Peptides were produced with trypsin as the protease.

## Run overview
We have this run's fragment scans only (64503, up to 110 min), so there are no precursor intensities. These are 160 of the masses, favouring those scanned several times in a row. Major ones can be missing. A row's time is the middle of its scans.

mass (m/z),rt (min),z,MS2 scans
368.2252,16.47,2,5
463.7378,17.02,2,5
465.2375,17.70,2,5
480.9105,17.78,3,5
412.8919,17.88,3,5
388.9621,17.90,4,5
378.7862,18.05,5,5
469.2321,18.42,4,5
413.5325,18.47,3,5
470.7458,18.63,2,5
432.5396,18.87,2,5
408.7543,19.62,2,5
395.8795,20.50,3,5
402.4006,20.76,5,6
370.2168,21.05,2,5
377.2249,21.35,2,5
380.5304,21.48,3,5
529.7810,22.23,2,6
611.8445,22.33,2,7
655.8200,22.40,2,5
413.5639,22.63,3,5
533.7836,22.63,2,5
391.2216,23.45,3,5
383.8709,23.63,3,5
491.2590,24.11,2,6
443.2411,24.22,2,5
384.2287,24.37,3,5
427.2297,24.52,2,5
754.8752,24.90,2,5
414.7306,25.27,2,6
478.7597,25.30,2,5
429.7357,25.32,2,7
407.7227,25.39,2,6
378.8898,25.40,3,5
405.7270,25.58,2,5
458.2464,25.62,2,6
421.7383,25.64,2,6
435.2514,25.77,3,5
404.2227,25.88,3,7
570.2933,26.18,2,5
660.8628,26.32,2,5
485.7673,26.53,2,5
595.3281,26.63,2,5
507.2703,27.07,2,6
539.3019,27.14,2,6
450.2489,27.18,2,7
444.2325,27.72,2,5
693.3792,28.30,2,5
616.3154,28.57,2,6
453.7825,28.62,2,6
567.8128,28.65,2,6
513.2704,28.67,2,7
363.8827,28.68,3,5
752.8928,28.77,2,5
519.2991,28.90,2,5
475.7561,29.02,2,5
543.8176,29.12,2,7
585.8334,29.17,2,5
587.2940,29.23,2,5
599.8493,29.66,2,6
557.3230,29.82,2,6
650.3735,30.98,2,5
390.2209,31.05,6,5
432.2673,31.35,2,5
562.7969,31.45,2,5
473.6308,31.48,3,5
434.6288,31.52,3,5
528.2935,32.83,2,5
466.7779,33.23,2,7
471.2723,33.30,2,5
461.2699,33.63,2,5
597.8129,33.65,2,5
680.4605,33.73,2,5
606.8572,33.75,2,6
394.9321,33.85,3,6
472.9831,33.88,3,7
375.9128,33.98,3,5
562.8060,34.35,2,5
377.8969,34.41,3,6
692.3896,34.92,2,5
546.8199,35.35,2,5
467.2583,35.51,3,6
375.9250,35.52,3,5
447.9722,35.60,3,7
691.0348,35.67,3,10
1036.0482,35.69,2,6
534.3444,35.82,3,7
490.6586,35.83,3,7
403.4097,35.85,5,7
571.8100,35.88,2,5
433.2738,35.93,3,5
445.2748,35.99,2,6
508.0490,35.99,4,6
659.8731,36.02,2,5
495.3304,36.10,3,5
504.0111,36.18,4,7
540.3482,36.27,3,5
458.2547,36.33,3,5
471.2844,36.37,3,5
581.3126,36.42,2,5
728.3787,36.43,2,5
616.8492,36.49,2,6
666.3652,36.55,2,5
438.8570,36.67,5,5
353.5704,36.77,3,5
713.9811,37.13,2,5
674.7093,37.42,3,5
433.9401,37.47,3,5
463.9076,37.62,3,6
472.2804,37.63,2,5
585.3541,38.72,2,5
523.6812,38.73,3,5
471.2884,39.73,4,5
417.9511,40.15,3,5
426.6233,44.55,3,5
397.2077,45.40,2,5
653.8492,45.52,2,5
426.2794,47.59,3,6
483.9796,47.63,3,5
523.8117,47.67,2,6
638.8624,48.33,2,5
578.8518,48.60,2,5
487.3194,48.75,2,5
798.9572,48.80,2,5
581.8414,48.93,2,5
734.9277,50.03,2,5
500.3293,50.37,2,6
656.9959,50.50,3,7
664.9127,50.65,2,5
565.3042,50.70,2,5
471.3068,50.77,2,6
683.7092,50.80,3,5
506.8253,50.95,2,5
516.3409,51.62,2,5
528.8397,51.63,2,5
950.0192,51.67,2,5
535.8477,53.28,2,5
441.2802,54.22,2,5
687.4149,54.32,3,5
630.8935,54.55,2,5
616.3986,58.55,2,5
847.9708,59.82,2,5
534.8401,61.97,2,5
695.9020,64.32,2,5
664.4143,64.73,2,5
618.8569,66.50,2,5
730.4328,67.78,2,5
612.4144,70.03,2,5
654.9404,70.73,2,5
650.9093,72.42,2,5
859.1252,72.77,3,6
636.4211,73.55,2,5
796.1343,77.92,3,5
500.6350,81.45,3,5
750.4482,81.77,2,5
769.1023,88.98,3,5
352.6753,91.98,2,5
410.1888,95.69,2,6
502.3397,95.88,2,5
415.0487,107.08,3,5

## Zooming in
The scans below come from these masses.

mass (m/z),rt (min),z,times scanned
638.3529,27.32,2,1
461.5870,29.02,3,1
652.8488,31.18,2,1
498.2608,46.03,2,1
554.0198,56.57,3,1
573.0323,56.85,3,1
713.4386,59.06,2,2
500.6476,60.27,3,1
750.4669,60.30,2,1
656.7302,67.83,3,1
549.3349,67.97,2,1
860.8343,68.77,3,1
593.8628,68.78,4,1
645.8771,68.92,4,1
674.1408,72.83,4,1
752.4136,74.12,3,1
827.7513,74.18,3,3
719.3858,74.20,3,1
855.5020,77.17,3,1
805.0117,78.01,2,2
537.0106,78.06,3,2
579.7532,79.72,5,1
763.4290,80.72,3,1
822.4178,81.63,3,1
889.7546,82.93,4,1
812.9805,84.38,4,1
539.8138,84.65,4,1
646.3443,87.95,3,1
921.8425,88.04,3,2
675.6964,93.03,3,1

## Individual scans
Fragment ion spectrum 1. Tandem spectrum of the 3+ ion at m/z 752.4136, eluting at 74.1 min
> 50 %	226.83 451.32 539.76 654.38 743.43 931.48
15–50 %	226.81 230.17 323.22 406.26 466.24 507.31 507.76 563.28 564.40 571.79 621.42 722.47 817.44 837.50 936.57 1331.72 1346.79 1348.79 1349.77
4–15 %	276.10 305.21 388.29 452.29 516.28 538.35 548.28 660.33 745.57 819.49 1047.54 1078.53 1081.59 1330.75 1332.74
Fragment matches: y1 451.32 | b3 654.38 | b5 931.48 | y5 837.50 | b4 817.44 | y3 621.42 | y4 722.47 | y6 936.57 | y2 564.40 | b2 507.31 | b1 406.26 | b6 1078.53 | cleaved tag 305.21 | y5-H2O 819.49 | int. M[Oxidation]Q 276.10
Match: [TMTpro]-TTFYNM[Oxidation]QLVDTGLK[TMTpro]
Confidence: very strong, 99%

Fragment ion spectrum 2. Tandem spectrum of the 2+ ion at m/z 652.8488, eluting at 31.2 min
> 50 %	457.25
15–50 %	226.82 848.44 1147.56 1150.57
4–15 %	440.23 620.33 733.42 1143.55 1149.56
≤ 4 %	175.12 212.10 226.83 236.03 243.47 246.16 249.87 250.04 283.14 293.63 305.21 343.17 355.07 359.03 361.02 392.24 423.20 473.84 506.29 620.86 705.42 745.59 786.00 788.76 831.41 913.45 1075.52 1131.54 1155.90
Fragment matches: y4 457.25 | b5 848.44 | b3 620.33 | y4-NH3 440.23 | b4 733.42 | int. PN 212.10 | y1 175.12 | int. PNA 283.14 | b5-NH3 831.41 | a4 705.42 | y3-NH3 343.17 | b1 392.24 | y8 913.45 | b2 506.29 | y2 246.16 | cleaved tag 305.21
Match: [TMTpro]-SNNIDPNAR
Confidence: very strong, 99%

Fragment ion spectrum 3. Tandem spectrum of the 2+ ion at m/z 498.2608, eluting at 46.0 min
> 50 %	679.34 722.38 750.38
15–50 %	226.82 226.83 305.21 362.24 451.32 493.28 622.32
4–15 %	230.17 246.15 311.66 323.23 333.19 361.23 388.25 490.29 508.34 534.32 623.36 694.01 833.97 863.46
Fragment matches: b4 679.34 | b5 750.38 | a5 722.38 | cleaved tag 305.21 | b1 362.24 | b2 493.28 | b3 622.32 | y2 246.15 | b6 863.46
Match: [TMTpro]-GMEGAIN
Confidence: very strong, 99%

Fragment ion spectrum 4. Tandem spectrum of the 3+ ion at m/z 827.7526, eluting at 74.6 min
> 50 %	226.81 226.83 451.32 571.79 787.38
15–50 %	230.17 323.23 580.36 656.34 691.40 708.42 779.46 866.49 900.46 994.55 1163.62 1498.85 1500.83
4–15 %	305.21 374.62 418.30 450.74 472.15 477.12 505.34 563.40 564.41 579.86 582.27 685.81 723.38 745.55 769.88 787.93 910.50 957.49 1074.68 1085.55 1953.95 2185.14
Fragment matches: y1 451.32 | b4 787.38 | y2 580.36 | b5 900.46 | b3 656.34 | y3 708.42 | y5 866.49 | y4 779.46 | y6 994.55 | y3-NH3 691.40 | cleaved tag 305.21 | b6 957.49 | b4-CH4SO 723.38 | b7 1085.55
Match: [TMTpro]-FGM[Oxidation]MLGQGMDVQSAQEK[TMTpro]
Confidence: strong, 95%

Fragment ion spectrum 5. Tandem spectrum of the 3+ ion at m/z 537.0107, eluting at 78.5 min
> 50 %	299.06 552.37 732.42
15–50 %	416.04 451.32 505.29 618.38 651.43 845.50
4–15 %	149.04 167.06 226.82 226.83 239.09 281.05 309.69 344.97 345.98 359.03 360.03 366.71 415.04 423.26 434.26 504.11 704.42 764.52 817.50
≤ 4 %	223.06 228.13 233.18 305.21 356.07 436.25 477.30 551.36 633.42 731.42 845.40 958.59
Fragment matches: b4 732.42 | y2 552.37 | y3 651.43 | b2 505.29 | b5 845.50 | y1 451.32 | b3 618.38 | b1 434.26 | y4 764.52 | a4 704.42 | a5 817.50 | b6 958.59 | cleaved tag 305.21 | int. LN 228.13 | y3-H2O 633.42 | a2 477.30
Match: [TMTpro]-EALNILVTK[TMTpro]
Confidence: very strong, 99%

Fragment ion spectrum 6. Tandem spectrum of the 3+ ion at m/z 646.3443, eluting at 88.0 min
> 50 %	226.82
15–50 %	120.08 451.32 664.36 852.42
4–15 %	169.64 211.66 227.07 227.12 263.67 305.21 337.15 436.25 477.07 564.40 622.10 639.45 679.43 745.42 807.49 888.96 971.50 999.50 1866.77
Fragment matches: y1 451.32 | b5 852.42 | b3 664.36 | imm F 120.08 | y2 564.40 | y3 679.43 | b6 999.50 | b1 436.25 | a6 971.50 | y4 807.49 | cleaved tag 305.21
Match: [TMTpro]-MLDMGFMQDIK[TMTpro]
Confidence: very strong, 99%

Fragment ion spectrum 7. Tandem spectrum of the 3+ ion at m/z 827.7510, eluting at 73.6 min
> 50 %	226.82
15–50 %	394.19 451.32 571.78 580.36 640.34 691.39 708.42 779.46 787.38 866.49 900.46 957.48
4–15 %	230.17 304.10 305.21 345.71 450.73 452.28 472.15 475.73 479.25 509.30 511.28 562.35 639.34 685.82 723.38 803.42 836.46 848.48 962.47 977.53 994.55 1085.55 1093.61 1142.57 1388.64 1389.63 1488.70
Same precursor as scan 4. A modification may sit on another residue here, which would move the fragments between the two sites. The peaks in common include that scan's b6, b7, y1, y2, y3, y4, y5 and y6.
Fragment matches: y1 451.32 | b4 787.38 | b3 640.34 | y2 580.36 | y5 866.49 | y3 708.42 | b5 900.46 | y4 779.46 | b6 957.48 | y3-NH3 691.39 | y6-NH3 977.53 | b4-CH4SO 723.38 | y6 994.55 | b7 1085.55 | b1 452.28 | b10 iso1 1389.63 | cleaved tag 305.21 | int. GMD 304.10 | b10 1388.64 | b2 509.30 | y3-H2O 2+ 345.71 | b8 1142.57 | y7 1093.61 | y2-H2O 562.35 | y5-H2O 848.48 | b5-CH4SO 836.46
Match: [TMTpro]-FGMM[Oxidation]LGQGMDVQSAQEK[TMTpro]
Confidence: very strong, 98%

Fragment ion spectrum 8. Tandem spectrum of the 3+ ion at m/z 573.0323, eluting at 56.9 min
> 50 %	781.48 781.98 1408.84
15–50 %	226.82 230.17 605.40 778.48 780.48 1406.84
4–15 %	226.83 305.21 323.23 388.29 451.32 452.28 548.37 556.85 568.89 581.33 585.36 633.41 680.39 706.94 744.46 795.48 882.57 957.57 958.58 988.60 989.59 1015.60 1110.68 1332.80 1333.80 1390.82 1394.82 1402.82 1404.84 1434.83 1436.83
Fragment matches: y3 605.40 | b2 581.33 | cleaved tag 305.21 | y1 451.32 | y2 548.37 | y6 2+ 633.41 | b4 2+ 556.85 | b5 2+ 585.36 | b3 680.39 | y5 2+ 568.89 | b1 452.28
Match: [TMTpro]-FEVK[TMTpro]GPK[TMTpro]
Confidence: very strong, 99%

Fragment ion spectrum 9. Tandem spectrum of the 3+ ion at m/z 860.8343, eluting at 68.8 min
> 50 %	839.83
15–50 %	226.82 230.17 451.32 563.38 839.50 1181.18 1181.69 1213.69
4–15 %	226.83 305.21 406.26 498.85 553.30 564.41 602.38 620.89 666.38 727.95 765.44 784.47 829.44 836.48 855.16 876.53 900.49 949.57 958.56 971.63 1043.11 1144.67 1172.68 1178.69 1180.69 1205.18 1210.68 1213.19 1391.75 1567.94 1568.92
Fragment matches: precursor-CH4SO 3+ iso1 839.83 | precursor-CH4SO 3+ 839.50 | y4 2+ 563.38 | y1 451.32 | b5 900.49 | b5-CH4SO 836.48 | y2 564.41 | cleaved tag 305.21 | y9 2+ 784.47 | b1 406.26 | b3 666.38 | b4-CH4SO 765.44 | b4 829.44 | b6-CH4SO 949.57 | b3-CH4SO 602.38 | y5 2+ 620.89 | b11-CH4SO 1391.75 | y9 1567.94 | y3 2+ 498.85 | y11 2+ 876.53 | precursor-NH3 3+ 855.16 | b2 553.30
Match: [TMTpro]-TM[Oxidation]LYAINGGVDEK[TMTpro]LK[TMTpro]
Confidence: very strong, 99%

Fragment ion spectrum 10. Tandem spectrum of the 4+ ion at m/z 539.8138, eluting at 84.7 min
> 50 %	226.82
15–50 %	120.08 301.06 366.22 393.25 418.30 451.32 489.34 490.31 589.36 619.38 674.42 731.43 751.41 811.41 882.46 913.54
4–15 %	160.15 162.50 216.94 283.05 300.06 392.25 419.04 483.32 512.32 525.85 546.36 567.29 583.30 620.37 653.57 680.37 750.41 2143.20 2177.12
Fragment matches: nothing assigned
Match: none found

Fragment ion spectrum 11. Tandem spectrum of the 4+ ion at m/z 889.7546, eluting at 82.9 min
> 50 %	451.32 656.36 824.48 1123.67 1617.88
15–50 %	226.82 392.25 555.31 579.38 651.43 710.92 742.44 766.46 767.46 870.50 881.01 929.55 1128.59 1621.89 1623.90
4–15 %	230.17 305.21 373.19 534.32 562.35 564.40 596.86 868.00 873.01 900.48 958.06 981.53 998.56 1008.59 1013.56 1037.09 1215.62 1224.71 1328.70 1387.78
Fragment matches: b10 2+ 824.48 | y1 451.32 | y3 742.44 | y2 579.38 | b12 2+ 929.55 | b8 2+ 710.92 | b9 2+ 767.46 | y4 870.50 | b13 2+ 958.06 | b11 2+ 873.01 | cleaved tag 305.21 | y5 998.56 | b14 2+ 1008.59 | y2-NH3 562.35 | b15 2+ 1037.09 | b3 534.32 | int. PFQ 373.19 | b6 2+ 596.86 | y5-NH3 981.53
Match: [TMTpro]-AGTPEK[TMTpro]LDLNPIGTGPFQLQQYQK[TMTpro]
Confidence: very strong, 99%

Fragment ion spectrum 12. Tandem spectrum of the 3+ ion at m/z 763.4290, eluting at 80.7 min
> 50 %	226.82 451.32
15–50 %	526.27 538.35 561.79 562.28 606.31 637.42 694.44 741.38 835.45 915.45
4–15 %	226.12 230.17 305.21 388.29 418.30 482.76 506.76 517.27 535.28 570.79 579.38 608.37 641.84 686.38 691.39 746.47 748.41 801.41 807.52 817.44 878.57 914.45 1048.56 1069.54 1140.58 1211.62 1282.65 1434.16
Fragment matches: y1 451.32 | y4 694.44 | y2 538.35 | b6 835.45 | y3 637.42 | b9 1140.58 | y5 807.52 | b6-H2O 817.44 | b1 418.30 | cleaved tag 305.21 | b10 1211.62 | y6 878.57 | b8 1069.54 | b11 1282.65 | b4 691.39 | b5 748.41
Match: [TMTpro]-IADSGSFSAAAQALGVSK[TMTpro]
Confidence: very strong, 99%

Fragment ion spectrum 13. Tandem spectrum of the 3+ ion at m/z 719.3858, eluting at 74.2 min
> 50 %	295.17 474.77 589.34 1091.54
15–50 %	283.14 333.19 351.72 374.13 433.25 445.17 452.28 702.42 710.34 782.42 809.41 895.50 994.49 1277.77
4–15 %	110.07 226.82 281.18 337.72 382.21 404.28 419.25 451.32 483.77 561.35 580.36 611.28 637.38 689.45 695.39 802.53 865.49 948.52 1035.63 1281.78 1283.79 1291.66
Fragment matches: b5-H2O 2+ 474.77 | y10 1091.54 | b2 589.34 | b2 2+ 295.17 | b3 2+ 351.72 | b1 452.28 | y3 333.19 | y6 710.34 | b3 702.42 | b4 2+ 433.25 | y9 994.49 | int. PGQ 283.14 | y7 809.41 | y5 611.28 | b5-H2O 948.52 | imm H 110.07 | int. VPGQ 382.21 | b5 2+ 483.77 | a2 561.35 | y12 1291.66 | b4 865.49
Match: [TMTpro]-FHLYTVPGQVVYDASR
Confidence: very strong, 99%
Probable second peptide in the scan: [TMTpro]-VATLLGEK[TMTpro] [z=2] - y1 451.32 | y2 580.36 | y3 637.38 | b4 689.45 | b5 802.53 | y7 1035.63

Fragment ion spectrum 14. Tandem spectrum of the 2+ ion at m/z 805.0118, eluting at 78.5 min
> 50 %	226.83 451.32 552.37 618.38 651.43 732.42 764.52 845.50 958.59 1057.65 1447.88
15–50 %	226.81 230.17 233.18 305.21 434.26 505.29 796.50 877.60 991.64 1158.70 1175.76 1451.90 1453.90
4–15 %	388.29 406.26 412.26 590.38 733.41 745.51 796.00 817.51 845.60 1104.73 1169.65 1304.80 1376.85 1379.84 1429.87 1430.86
The same neutral mass as scan 5, in a different charge state and at about the same time. Recurring here: scan 5's b3, b4, b5, b6, y1, y2, y3 and y4.
Fragment matches: b5 845.50 | y2 552.37 | b4 732.42 | b6 958.59 | b7 1057.65 | y4 764.52 | y3 651.43 | y1 451.32 | b3 618.38 | b1 434.26 | b2 505.29 | y6 991.64 | y5 877.60 | cleaved tag 305.21 | precursor-NH3 2+ 796.50 | y8 1175.76 | b8 1158.70 | a5 817.51 | y7 1104.73 | a1 406.26 | precursor-H2O 2+ 796.00 | a3 590.38 | int. ALNI 412.26
Match: [TMTpro]-EALNILVTK[TMTpro]
Confidence: very strong, 99%

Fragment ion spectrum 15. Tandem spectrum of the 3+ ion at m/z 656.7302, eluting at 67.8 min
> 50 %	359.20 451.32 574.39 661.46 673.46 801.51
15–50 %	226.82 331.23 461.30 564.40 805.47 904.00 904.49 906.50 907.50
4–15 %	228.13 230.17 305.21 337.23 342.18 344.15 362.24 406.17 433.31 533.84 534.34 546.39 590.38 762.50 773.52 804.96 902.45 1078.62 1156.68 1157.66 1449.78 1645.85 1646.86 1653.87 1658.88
Fragment matches: y3 661.46 | b3 574.39 | y1 451.32 | b4 673.46 | b5 801.51 | b2 461.30 | y2 564.40 | y3 2+ 331.23 | y4 762.50 | b1 362.24 | a2 433.31 | cleaved tag 305.21 | int. QYGG 406.17 | int. VQ 228.13 | int. GGQT 344.15 | a3 546.39 | a5 773.52 | b8 1078.62
Match: [TMTpro]-GVIVQYGGQTPLK[TMTpro]
Confidence: very strong, 99%

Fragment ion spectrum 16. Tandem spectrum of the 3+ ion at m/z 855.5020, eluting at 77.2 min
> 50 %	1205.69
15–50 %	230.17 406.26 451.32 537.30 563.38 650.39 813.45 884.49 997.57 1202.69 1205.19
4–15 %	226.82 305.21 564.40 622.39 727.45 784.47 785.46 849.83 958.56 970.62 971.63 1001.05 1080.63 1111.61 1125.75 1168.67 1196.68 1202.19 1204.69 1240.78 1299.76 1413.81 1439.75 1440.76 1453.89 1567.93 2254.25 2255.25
Against scan 9, the neutral mass is about 16.00 Da lighter. The peaks in common include that scan's b1, y1, y2, y4 2+, y9 and y9 2+. Moved by the same mass: that scan's b2 to 537.30, b3 to 650.39, b4 to 813.45, b5 to 884.49.
Fragment matches: b5 884.49 | b3 650.39 | b4 813.45 | y1 451.32 | b2 537.30 | b1 406.26 | y4 2+ 563.38 | b6 997.57 | y2 564.40 | precursor-NH3 3+ 849.83 | cleaved tag 305.21 | y9 2+ 784.47 | y8 2+ 727.45 | y9 1567.93 | y5 1240.78 | b7 1111.61 | b13 2+ 1001.05 | y8 1453.89 | b11 iso1 1440.76 | a4 785.46 | a3 622.39 | y4 1125.75 | b11 1439.75
Match: [TMTpro]-TMLYAINGGVDEK[TMTpro]LK[TMTpro]
Confidence: very strong, 99%

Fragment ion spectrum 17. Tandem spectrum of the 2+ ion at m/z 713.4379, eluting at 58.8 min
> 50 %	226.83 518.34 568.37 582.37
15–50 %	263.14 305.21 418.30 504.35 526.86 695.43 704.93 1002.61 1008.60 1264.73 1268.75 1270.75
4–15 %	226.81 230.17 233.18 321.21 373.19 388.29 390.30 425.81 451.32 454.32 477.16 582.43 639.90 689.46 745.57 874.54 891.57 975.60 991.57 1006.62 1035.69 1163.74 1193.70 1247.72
Fragment matches: nothing assigned
Match: none found

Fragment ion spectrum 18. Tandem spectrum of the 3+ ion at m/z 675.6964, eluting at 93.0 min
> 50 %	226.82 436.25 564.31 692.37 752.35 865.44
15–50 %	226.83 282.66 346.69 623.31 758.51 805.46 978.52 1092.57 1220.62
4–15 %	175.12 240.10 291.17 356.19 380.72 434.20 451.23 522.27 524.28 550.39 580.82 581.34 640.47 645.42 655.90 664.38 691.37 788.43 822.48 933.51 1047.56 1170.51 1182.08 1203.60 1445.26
Fragment matches: b3 692.37 | y7 865.44 | b2 564.31 | y6 752.35 | b1 436.25 | b4 805.46 | y9 1092.57 | y5 623.31 | y10 1220.62 | y8 978.52 | y4 522.27 | a3 664.38 | b5 933.51 | b6 1047.56 | y10-NH3 1203.60 | y1 175.12 | int. LQN 356.19 | y3-NH3 434.20 | y3 451.23 | b4-NH3 788.43
Match: [TMTpro]-MQQLQNIIETAFER
Confidence: very strong, 99%

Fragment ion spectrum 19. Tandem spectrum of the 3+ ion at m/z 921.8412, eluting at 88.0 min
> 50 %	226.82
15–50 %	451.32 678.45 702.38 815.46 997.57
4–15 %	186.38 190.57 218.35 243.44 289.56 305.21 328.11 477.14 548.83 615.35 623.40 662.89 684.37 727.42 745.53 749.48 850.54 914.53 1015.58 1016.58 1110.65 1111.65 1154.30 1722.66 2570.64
Fragment matches: y1 451.32 | y6 997.57 | b3 702.38 | b4 815.46 | y3 678.45 | b5 914.53 | y7 iso1 1111.65 | y7 1110.65 | b6 iso1 1016.58 | int. PDD 328.11 | b2 615.35 | y5 850.54 | b6 1015.58 | y4 749.48 | b3-H2O 684.37 | cleaved tag 305.21
Match: [TMTpro]-YFSIVTIPDDPTLM[Oxidation]TANLK[TMTpro]
Confidence: very strong, 99%

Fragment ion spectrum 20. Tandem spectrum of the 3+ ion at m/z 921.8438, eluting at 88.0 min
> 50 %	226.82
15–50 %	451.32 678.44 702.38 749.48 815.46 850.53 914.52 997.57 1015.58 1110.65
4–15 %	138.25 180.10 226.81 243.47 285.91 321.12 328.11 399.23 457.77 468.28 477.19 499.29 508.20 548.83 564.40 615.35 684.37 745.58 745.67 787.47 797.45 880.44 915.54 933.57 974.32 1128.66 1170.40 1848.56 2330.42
Same precursor as scan 19 and at about the same time. Shared peaks include that scan's b5, b6, y1, y3, y4, y5, y6 and y7.
Fragment matches: y6 997.57 | y1 451.32 | b4 815.46 | b5 914.52 | b6 1015.58 | y3 678.44 | b3 702.38 | y7 1110.65 | y4 749.48 | y5 850.53 | y6 2+ 499.29 | int. PDD 328.11 | b3-H2O 684.37 | y2 564.40 | b7 1128.66 | b2 615.35 | y6-CH4SO 933.57 | b1 468.28 | b4-H2O 797.45
Match: [TMTpro]-YFSIVTIPDDPTLM[Oxidation]TANLK[TMTpro]
Confidence: very strong, 99%

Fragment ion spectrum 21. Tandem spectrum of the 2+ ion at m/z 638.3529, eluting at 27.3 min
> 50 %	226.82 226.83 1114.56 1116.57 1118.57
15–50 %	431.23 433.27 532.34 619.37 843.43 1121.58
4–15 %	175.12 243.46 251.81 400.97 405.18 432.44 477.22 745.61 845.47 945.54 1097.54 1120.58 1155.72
Fragment matches: b1 433.27 | y3 431.23 | b2 532.34 | b3 619.37 | y7 843.43 | b5 845.47 | y1 175.12
Match: [TMTpro]-QVSPEQQR
Confidence: very strong, 98%

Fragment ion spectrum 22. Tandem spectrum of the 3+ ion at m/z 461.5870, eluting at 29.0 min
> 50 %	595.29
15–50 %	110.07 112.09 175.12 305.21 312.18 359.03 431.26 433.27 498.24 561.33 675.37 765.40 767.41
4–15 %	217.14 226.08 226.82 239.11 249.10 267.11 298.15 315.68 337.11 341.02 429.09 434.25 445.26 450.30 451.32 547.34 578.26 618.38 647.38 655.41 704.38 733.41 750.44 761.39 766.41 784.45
Fragment matches: y5 595.29 | b3 675.37 | b1 433.27 | b2 561.33 | y2 312.18 | imm H 110.07 | y4 498.24 | cleaved tag 305.21 | y1 175.12 | imm R-NH3 112.09 | y5 2+ 298.15 | int. EH 267.11 | a3 647.38 | y5-NH3 578.26 | int. EH-CO 239.11 | int. EH-H2O 249.10
Match: [TMTpro]-QQNLPGEHR
Confidence: very strong, 99%

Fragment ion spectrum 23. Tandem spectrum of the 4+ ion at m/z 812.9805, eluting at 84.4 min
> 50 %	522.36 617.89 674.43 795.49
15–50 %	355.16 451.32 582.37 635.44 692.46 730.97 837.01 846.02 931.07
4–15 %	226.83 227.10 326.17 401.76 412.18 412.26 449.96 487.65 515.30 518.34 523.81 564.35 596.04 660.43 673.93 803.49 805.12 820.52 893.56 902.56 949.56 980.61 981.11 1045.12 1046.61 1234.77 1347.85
Fragment matches: b7 2+ 674.43 | b6 2+ 617.89 | y2 522.36 | b9 2+ 795.49 | y4 692.46 | b8 2+ 730.97 | b10-H2O 2+ 837.01 | b12 2+ 931.07 | b10 2+ 846.02 | y1 451.32 | b5 2+ 582.37 | int. PEQ 355.16 | y3 635.44 | y5 820.52 | y7 2+ 523.81 | y7 1046.61 | int. PE 227.10 | b11-H2O 2+ 893.56 | y5-NH3 803.49 | b11 2+ 902.56 | b13 2+ iso1 981.11 | int. PEQG 412.18 | b14 2+ 1045.12 | b7 1347.85 | y7-NH3 2+ 515.30 | b4 2+ 518.34 | b6 1234.77 | y6 949.56 | b13 2+ 980.61
Match: [TMTpro]-K[TMTpro]ALNQAIIETLGVENPEQGLAK[TMTpro]
Confidence: very strong, 99%

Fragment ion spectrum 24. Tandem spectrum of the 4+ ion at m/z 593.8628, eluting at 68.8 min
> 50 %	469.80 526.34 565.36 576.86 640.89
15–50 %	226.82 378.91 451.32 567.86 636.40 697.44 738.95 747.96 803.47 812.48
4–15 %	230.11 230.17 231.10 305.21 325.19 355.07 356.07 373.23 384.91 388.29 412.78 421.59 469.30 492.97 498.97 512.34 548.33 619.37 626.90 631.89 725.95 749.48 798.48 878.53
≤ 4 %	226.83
Fragment matches: b6 2+ 640.89 | b4 2+ 526.34 | b3 2+ 469.80 | b5 2+ 576.86 | y2 565.36 | y3 636.40 | b7 2+ 697.44 | y1 451.32 | b5-H2O 2+ 567.86 | b9 2+ 812.48 | b8-H2O 2+ 738.95 | b9-H2O 2+ 803.47 | b8 2+ 747.96 | b6-H2O 2+ 631.89 | cleaved tag 305.21 | y4 749.48 | y3-NH3 619.37 | b2 2+ 412.78 | y2-NH3 548.33 | int. TE 231.10 | y5 878.53 | int. TQ 230.11
Match: [TMTpro]-SK[TMTpro]NITQLTELANK[TMTpro]
Confidence: very strong, 99%

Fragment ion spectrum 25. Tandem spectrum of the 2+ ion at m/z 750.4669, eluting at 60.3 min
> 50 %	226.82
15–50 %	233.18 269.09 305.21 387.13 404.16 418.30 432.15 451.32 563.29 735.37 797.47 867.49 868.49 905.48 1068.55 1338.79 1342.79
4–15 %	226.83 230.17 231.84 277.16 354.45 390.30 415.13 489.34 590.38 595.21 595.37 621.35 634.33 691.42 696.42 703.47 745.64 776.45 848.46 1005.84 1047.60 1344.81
Fragment matches: b1 418.30 | y5 797.47 | y1 451.32 | cleaved tag 305.21 | b4 703.47 | b3 590.38 | b2 489.34 | y3 595.37 | a1 390.30 | y4 696.42
Match: [TMTpro]-LATITTSGK[TMTpro]
Confidence: very strong, 99%

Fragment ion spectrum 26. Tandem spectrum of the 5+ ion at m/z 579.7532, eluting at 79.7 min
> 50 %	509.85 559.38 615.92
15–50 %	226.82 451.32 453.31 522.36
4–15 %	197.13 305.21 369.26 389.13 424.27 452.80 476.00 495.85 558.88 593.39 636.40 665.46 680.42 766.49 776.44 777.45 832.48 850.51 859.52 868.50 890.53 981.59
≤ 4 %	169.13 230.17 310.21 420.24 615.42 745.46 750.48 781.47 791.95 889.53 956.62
Fragment matches: b5 2+ 559.38 | b4 2+ 509.85 | b6 2+ 615.92 | y1 451.32 | y2 522.36 | b3 2+ 453.31 | y6 868.50 | y4 680.42 | b11 2+ 859.52 | y3 593.39 | b1 2+ 369.26 | b7 2+ 665.46 | int. PV 197.13 | cleaved tag 305.21 | int. SDAD 389.13 | b9 2+ 766.49 | y7 981.59 | y5 781.47 | int. PV-CO 169.13 | int. PVI 310.21
Match: [TMTpro]-K[TMTpro]PALVIVSDADPVISTSAAK[TMTpro]
Confidence: very strong, 99%

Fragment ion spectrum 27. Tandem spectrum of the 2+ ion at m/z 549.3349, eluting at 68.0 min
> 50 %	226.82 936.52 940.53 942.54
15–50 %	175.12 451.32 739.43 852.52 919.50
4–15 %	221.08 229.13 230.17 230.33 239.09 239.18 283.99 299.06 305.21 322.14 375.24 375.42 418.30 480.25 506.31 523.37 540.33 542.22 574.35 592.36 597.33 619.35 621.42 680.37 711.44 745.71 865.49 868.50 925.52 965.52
Fragment matches: b4 739.43 | y1 175.12 | b5 852.52 | b3 592.36 | b1 418.30 | y6 680.37 | b3-H2O 574.35 | y2-NH3 229.13 | cleaved tag 305.21 | y4 506.31 | a4 711.44 | precursor-H2O 2+ 540.33 | int. SSF 322.14
Match: [TMTpro]-LSSFIAR
Confidence: strong, 95%

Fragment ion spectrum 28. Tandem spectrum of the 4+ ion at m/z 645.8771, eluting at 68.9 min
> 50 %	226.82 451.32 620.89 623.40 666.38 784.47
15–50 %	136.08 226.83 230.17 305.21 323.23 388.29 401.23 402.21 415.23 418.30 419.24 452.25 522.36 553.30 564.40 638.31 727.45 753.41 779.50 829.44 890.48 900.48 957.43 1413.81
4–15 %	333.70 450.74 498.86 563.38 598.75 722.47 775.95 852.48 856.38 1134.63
Same neutral mass as scan 9, at another charge and at about the same time. The peaks in common include that scan's b4, b5, y1, y2, y3 2+, y4 2+, y5 2+ and y9 2+.
Fragment matches: y1 451.32 | b3 666.38 | y9 2+ 784.47 | y5 2+ 620.89 | b5 900.48 | b2 553.30 | y8 2+ 727.45 | imm Y 136.08 | b4 829.44 | cleaved tag 305.21 | y2 564.40 | y4 2+ 563.38 | y3 2+ 498.86 | y9-NH3 2+ 775.95
Match: [TMTpro]-TM[Oxidation]LYAINGGVDEK[TMTpro]LK[TMTpro]
Confidence: very strong, 99%

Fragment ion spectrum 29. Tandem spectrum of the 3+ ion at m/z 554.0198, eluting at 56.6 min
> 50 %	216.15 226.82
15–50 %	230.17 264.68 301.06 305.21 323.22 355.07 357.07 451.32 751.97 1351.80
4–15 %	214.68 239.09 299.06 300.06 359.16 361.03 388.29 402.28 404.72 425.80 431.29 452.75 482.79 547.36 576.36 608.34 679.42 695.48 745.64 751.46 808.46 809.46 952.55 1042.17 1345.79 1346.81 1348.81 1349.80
Fragment matches: nothing assigned
Match: not identified

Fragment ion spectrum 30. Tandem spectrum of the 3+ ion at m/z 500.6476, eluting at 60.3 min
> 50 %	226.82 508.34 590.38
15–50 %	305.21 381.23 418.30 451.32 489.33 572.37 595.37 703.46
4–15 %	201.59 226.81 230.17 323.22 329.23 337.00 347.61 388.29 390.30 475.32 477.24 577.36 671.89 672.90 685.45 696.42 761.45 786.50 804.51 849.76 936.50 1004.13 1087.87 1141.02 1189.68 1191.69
Same neutral mass as scan 25, at another charge and at about the same time. Shared peaks include scan 25's b1, b2, b3, b4, y1, y3 and y4.
Fragment matches: b3 590.38 | y2 508.34 | y3 595.37 | b3-H2O 572.37 | y1 451.32 | b2 489.33 | b1 418.30 | b4 703.46 | cleaved tag 305.21 | y4 696.42 | b5-H2O 786.50 | b4-H2O 685.45 | y3-H2O 577.36 | b5 804.51 | a1 390.30
Match: [TMTpro]-LATITTSGK[TMTpro]
Confidence: very strong, 99%

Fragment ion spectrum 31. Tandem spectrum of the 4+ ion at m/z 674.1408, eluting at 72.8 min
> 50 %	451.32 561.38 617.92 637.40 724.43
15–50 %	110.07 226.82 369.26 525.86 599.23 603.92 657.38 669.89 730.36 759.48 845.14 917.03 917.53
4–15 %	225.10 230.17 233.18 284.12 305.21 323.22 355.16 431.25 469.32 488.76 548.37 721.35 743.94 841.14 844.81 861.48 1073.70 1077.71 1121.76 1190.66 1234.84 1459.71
Fragment matches: b5 2+ 561.38 | b6 2+ 617.92 | y1 451.32 | y3 724.43 | y2 637.40 | imm H 110.07 | b4 2+ 525.86 | b9 2+ 759.48 | y10 2+ 730.36 | b12 2+ iso1 917.53 | int. PGEAED 599.23 | precursor-NH3 4+ 669.89 | b13 3+ 657.38 | b1 2+ 369.26 | b12 2+ 917.03 | b6 1234.84 | y4 2+ 431.25 | y10 1459.71 | y4 861.48 | y5 2+ 488.76 | cleaved tag 305.21 | int. PGEA 355.16 | int. PGE 284.12 | b3 2+ 469.32 | int. HS 225.10 | b5 1121.76 | y10-H2O 2+ 721.35
Match: [TMTpro]-K[TMTpro]ISLALPGEAEDHSWK[TMTpro]
Confidence: very strong, 99%

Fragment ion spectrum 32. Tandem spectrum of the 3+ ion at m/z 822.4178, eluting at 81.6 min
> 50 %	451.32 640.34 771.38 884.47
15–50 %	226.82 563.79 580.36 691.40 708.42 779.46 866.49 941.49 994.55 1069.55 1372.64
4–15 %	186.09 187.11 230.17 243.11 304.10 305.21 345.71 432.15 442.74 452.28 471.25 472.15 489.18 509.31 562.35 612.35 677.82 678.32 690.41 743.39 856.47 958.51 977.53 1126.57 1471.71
Relative to scan 7, the neutral mass is about 16.00 Da lighter. Shared peaks include that scan's b2, b3, y1, y2, y3, y4, y5 and y6. Shifted by that mass: scan 7's b4 to 771.38, b5 to 884.47, b6 to 941.49, b7 to 1069.55, b8 to 1126.57.
Fragment matches: b4 771.38 | y1 451.32 | b5 884.47 | b3 640.34 | y2 580.36 | y5 866.49 | y3 708.42 | y4 779.46 | b6 941.49 | b10 1372.64 | b7 1069.55 | y3-NH3 691.40 | y6 994.55 | b8 1126.57 | b1 452.28 | int. GMD 304.10 | y6-NH3 977.53 | a5 856.47 | b2 509.31 | cleaved tag 305.21 | a3 612.35 | y3-H2O 2+ 345.71 | a4 743.39 | y3-H2O 690.41 | b11 1471.71 | int. QGMD 432.15 | y2-H2O 562.35 | int. GQ 186.09 | int. GQG 243.11
Match: [TMTpro]-FGMMLGQGMDVQSAQEK[TMTpro]
Confidence: very strong, 99%

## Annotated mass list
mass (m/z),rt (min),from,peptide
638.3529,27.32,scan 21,[TMTpro]-QVSPEQQR
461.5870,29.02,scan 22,[TMTpro]-QQNLPGEHR
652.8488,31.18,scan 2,[TMTpro]-SNNIDPNAR
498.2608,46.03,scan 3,[TMTpro]-GMEGAIN
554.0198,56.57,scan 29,unassigned
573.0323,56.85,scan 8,[TMTpro]-FEVK[TMTpro]GPK[TMTpro]
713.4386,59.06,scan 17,unassigned
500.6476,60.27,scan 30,[TMTpro]-LATITTSGK[TMTpro]
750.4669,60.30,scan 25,[TMTpro]-LATITTSGK[TMTpro]
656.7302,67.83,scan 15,[TMTpro]-GVIVQYGGQTPLK[TMTpro]
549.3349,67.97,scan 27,[TMTpro]-LSSFIAR
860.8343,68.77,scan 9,[TMTpro]-TM[Oxidation]LYAINGGVDEK[TMTpro]LK[TMTpro]
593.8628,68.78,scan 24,[TMTpro]-SK[TMTpro]NITQLTELANK[TMTpro]
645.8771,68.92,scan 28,[TMTpro]-TM[Oxidation]LYAINGGVDEK[TMTpro]LK[TMTpro]
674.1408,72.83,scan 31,[TMTpro]-K[TMTpro]ISLALPGEAEDHSWK[TMTpro]
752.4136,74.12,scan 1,[TMTpro]-TTFYNM[Oxidation]QLVDTGLK[TMTpro]
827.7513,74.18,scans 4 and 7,[TMTpro]-FGMM[Oxidation]LGQGMDVQSAQEK[TMTpro]
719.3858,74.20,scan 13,[TMTpro]-FHLYTVPGQVVYDASR
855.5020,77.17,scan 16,[TMTpro]-TMLYAINGGVDEK[TMTpro]LK[TMTpro]
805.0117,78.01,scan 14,[TMTpro]-EALNILVTK[TMTpro]
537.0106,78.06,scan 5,[TMTpro]-EALNILVTK[TMTpro]
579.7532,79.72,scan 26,[TMTpro]-K[TMTpro]PALVIVSDADPVISTSAAK[TMTpro]
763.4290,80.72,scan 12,[TMTpro]-IADSGSFSAAAQALGVSK[TMTpro]
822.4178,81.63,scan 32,[TMTpro]-FGMMLGQGMDVQSAQEK[TMTpro]
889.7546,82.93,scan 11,[TMTpro]-AGTPEK[TMTpro]LDLNPIGTGPFQLQQYQK[TMTpro]
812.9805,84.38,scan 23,[TMTpro]-K[TMTpro]ALNQAIIETLGVENPEQGLAK[TMTpro]
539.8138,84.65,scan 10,unassigned
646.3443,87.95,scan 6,[TMTpro]-MLDMGFMQDIK[TMTpro]
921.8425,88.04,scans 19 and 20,[TMTpro]-YFSIVTIPDDPTLM[Oxidation]TANLK[TMTpro]
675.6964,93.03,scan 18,[TMTpro]-MQQLQNIIETAFER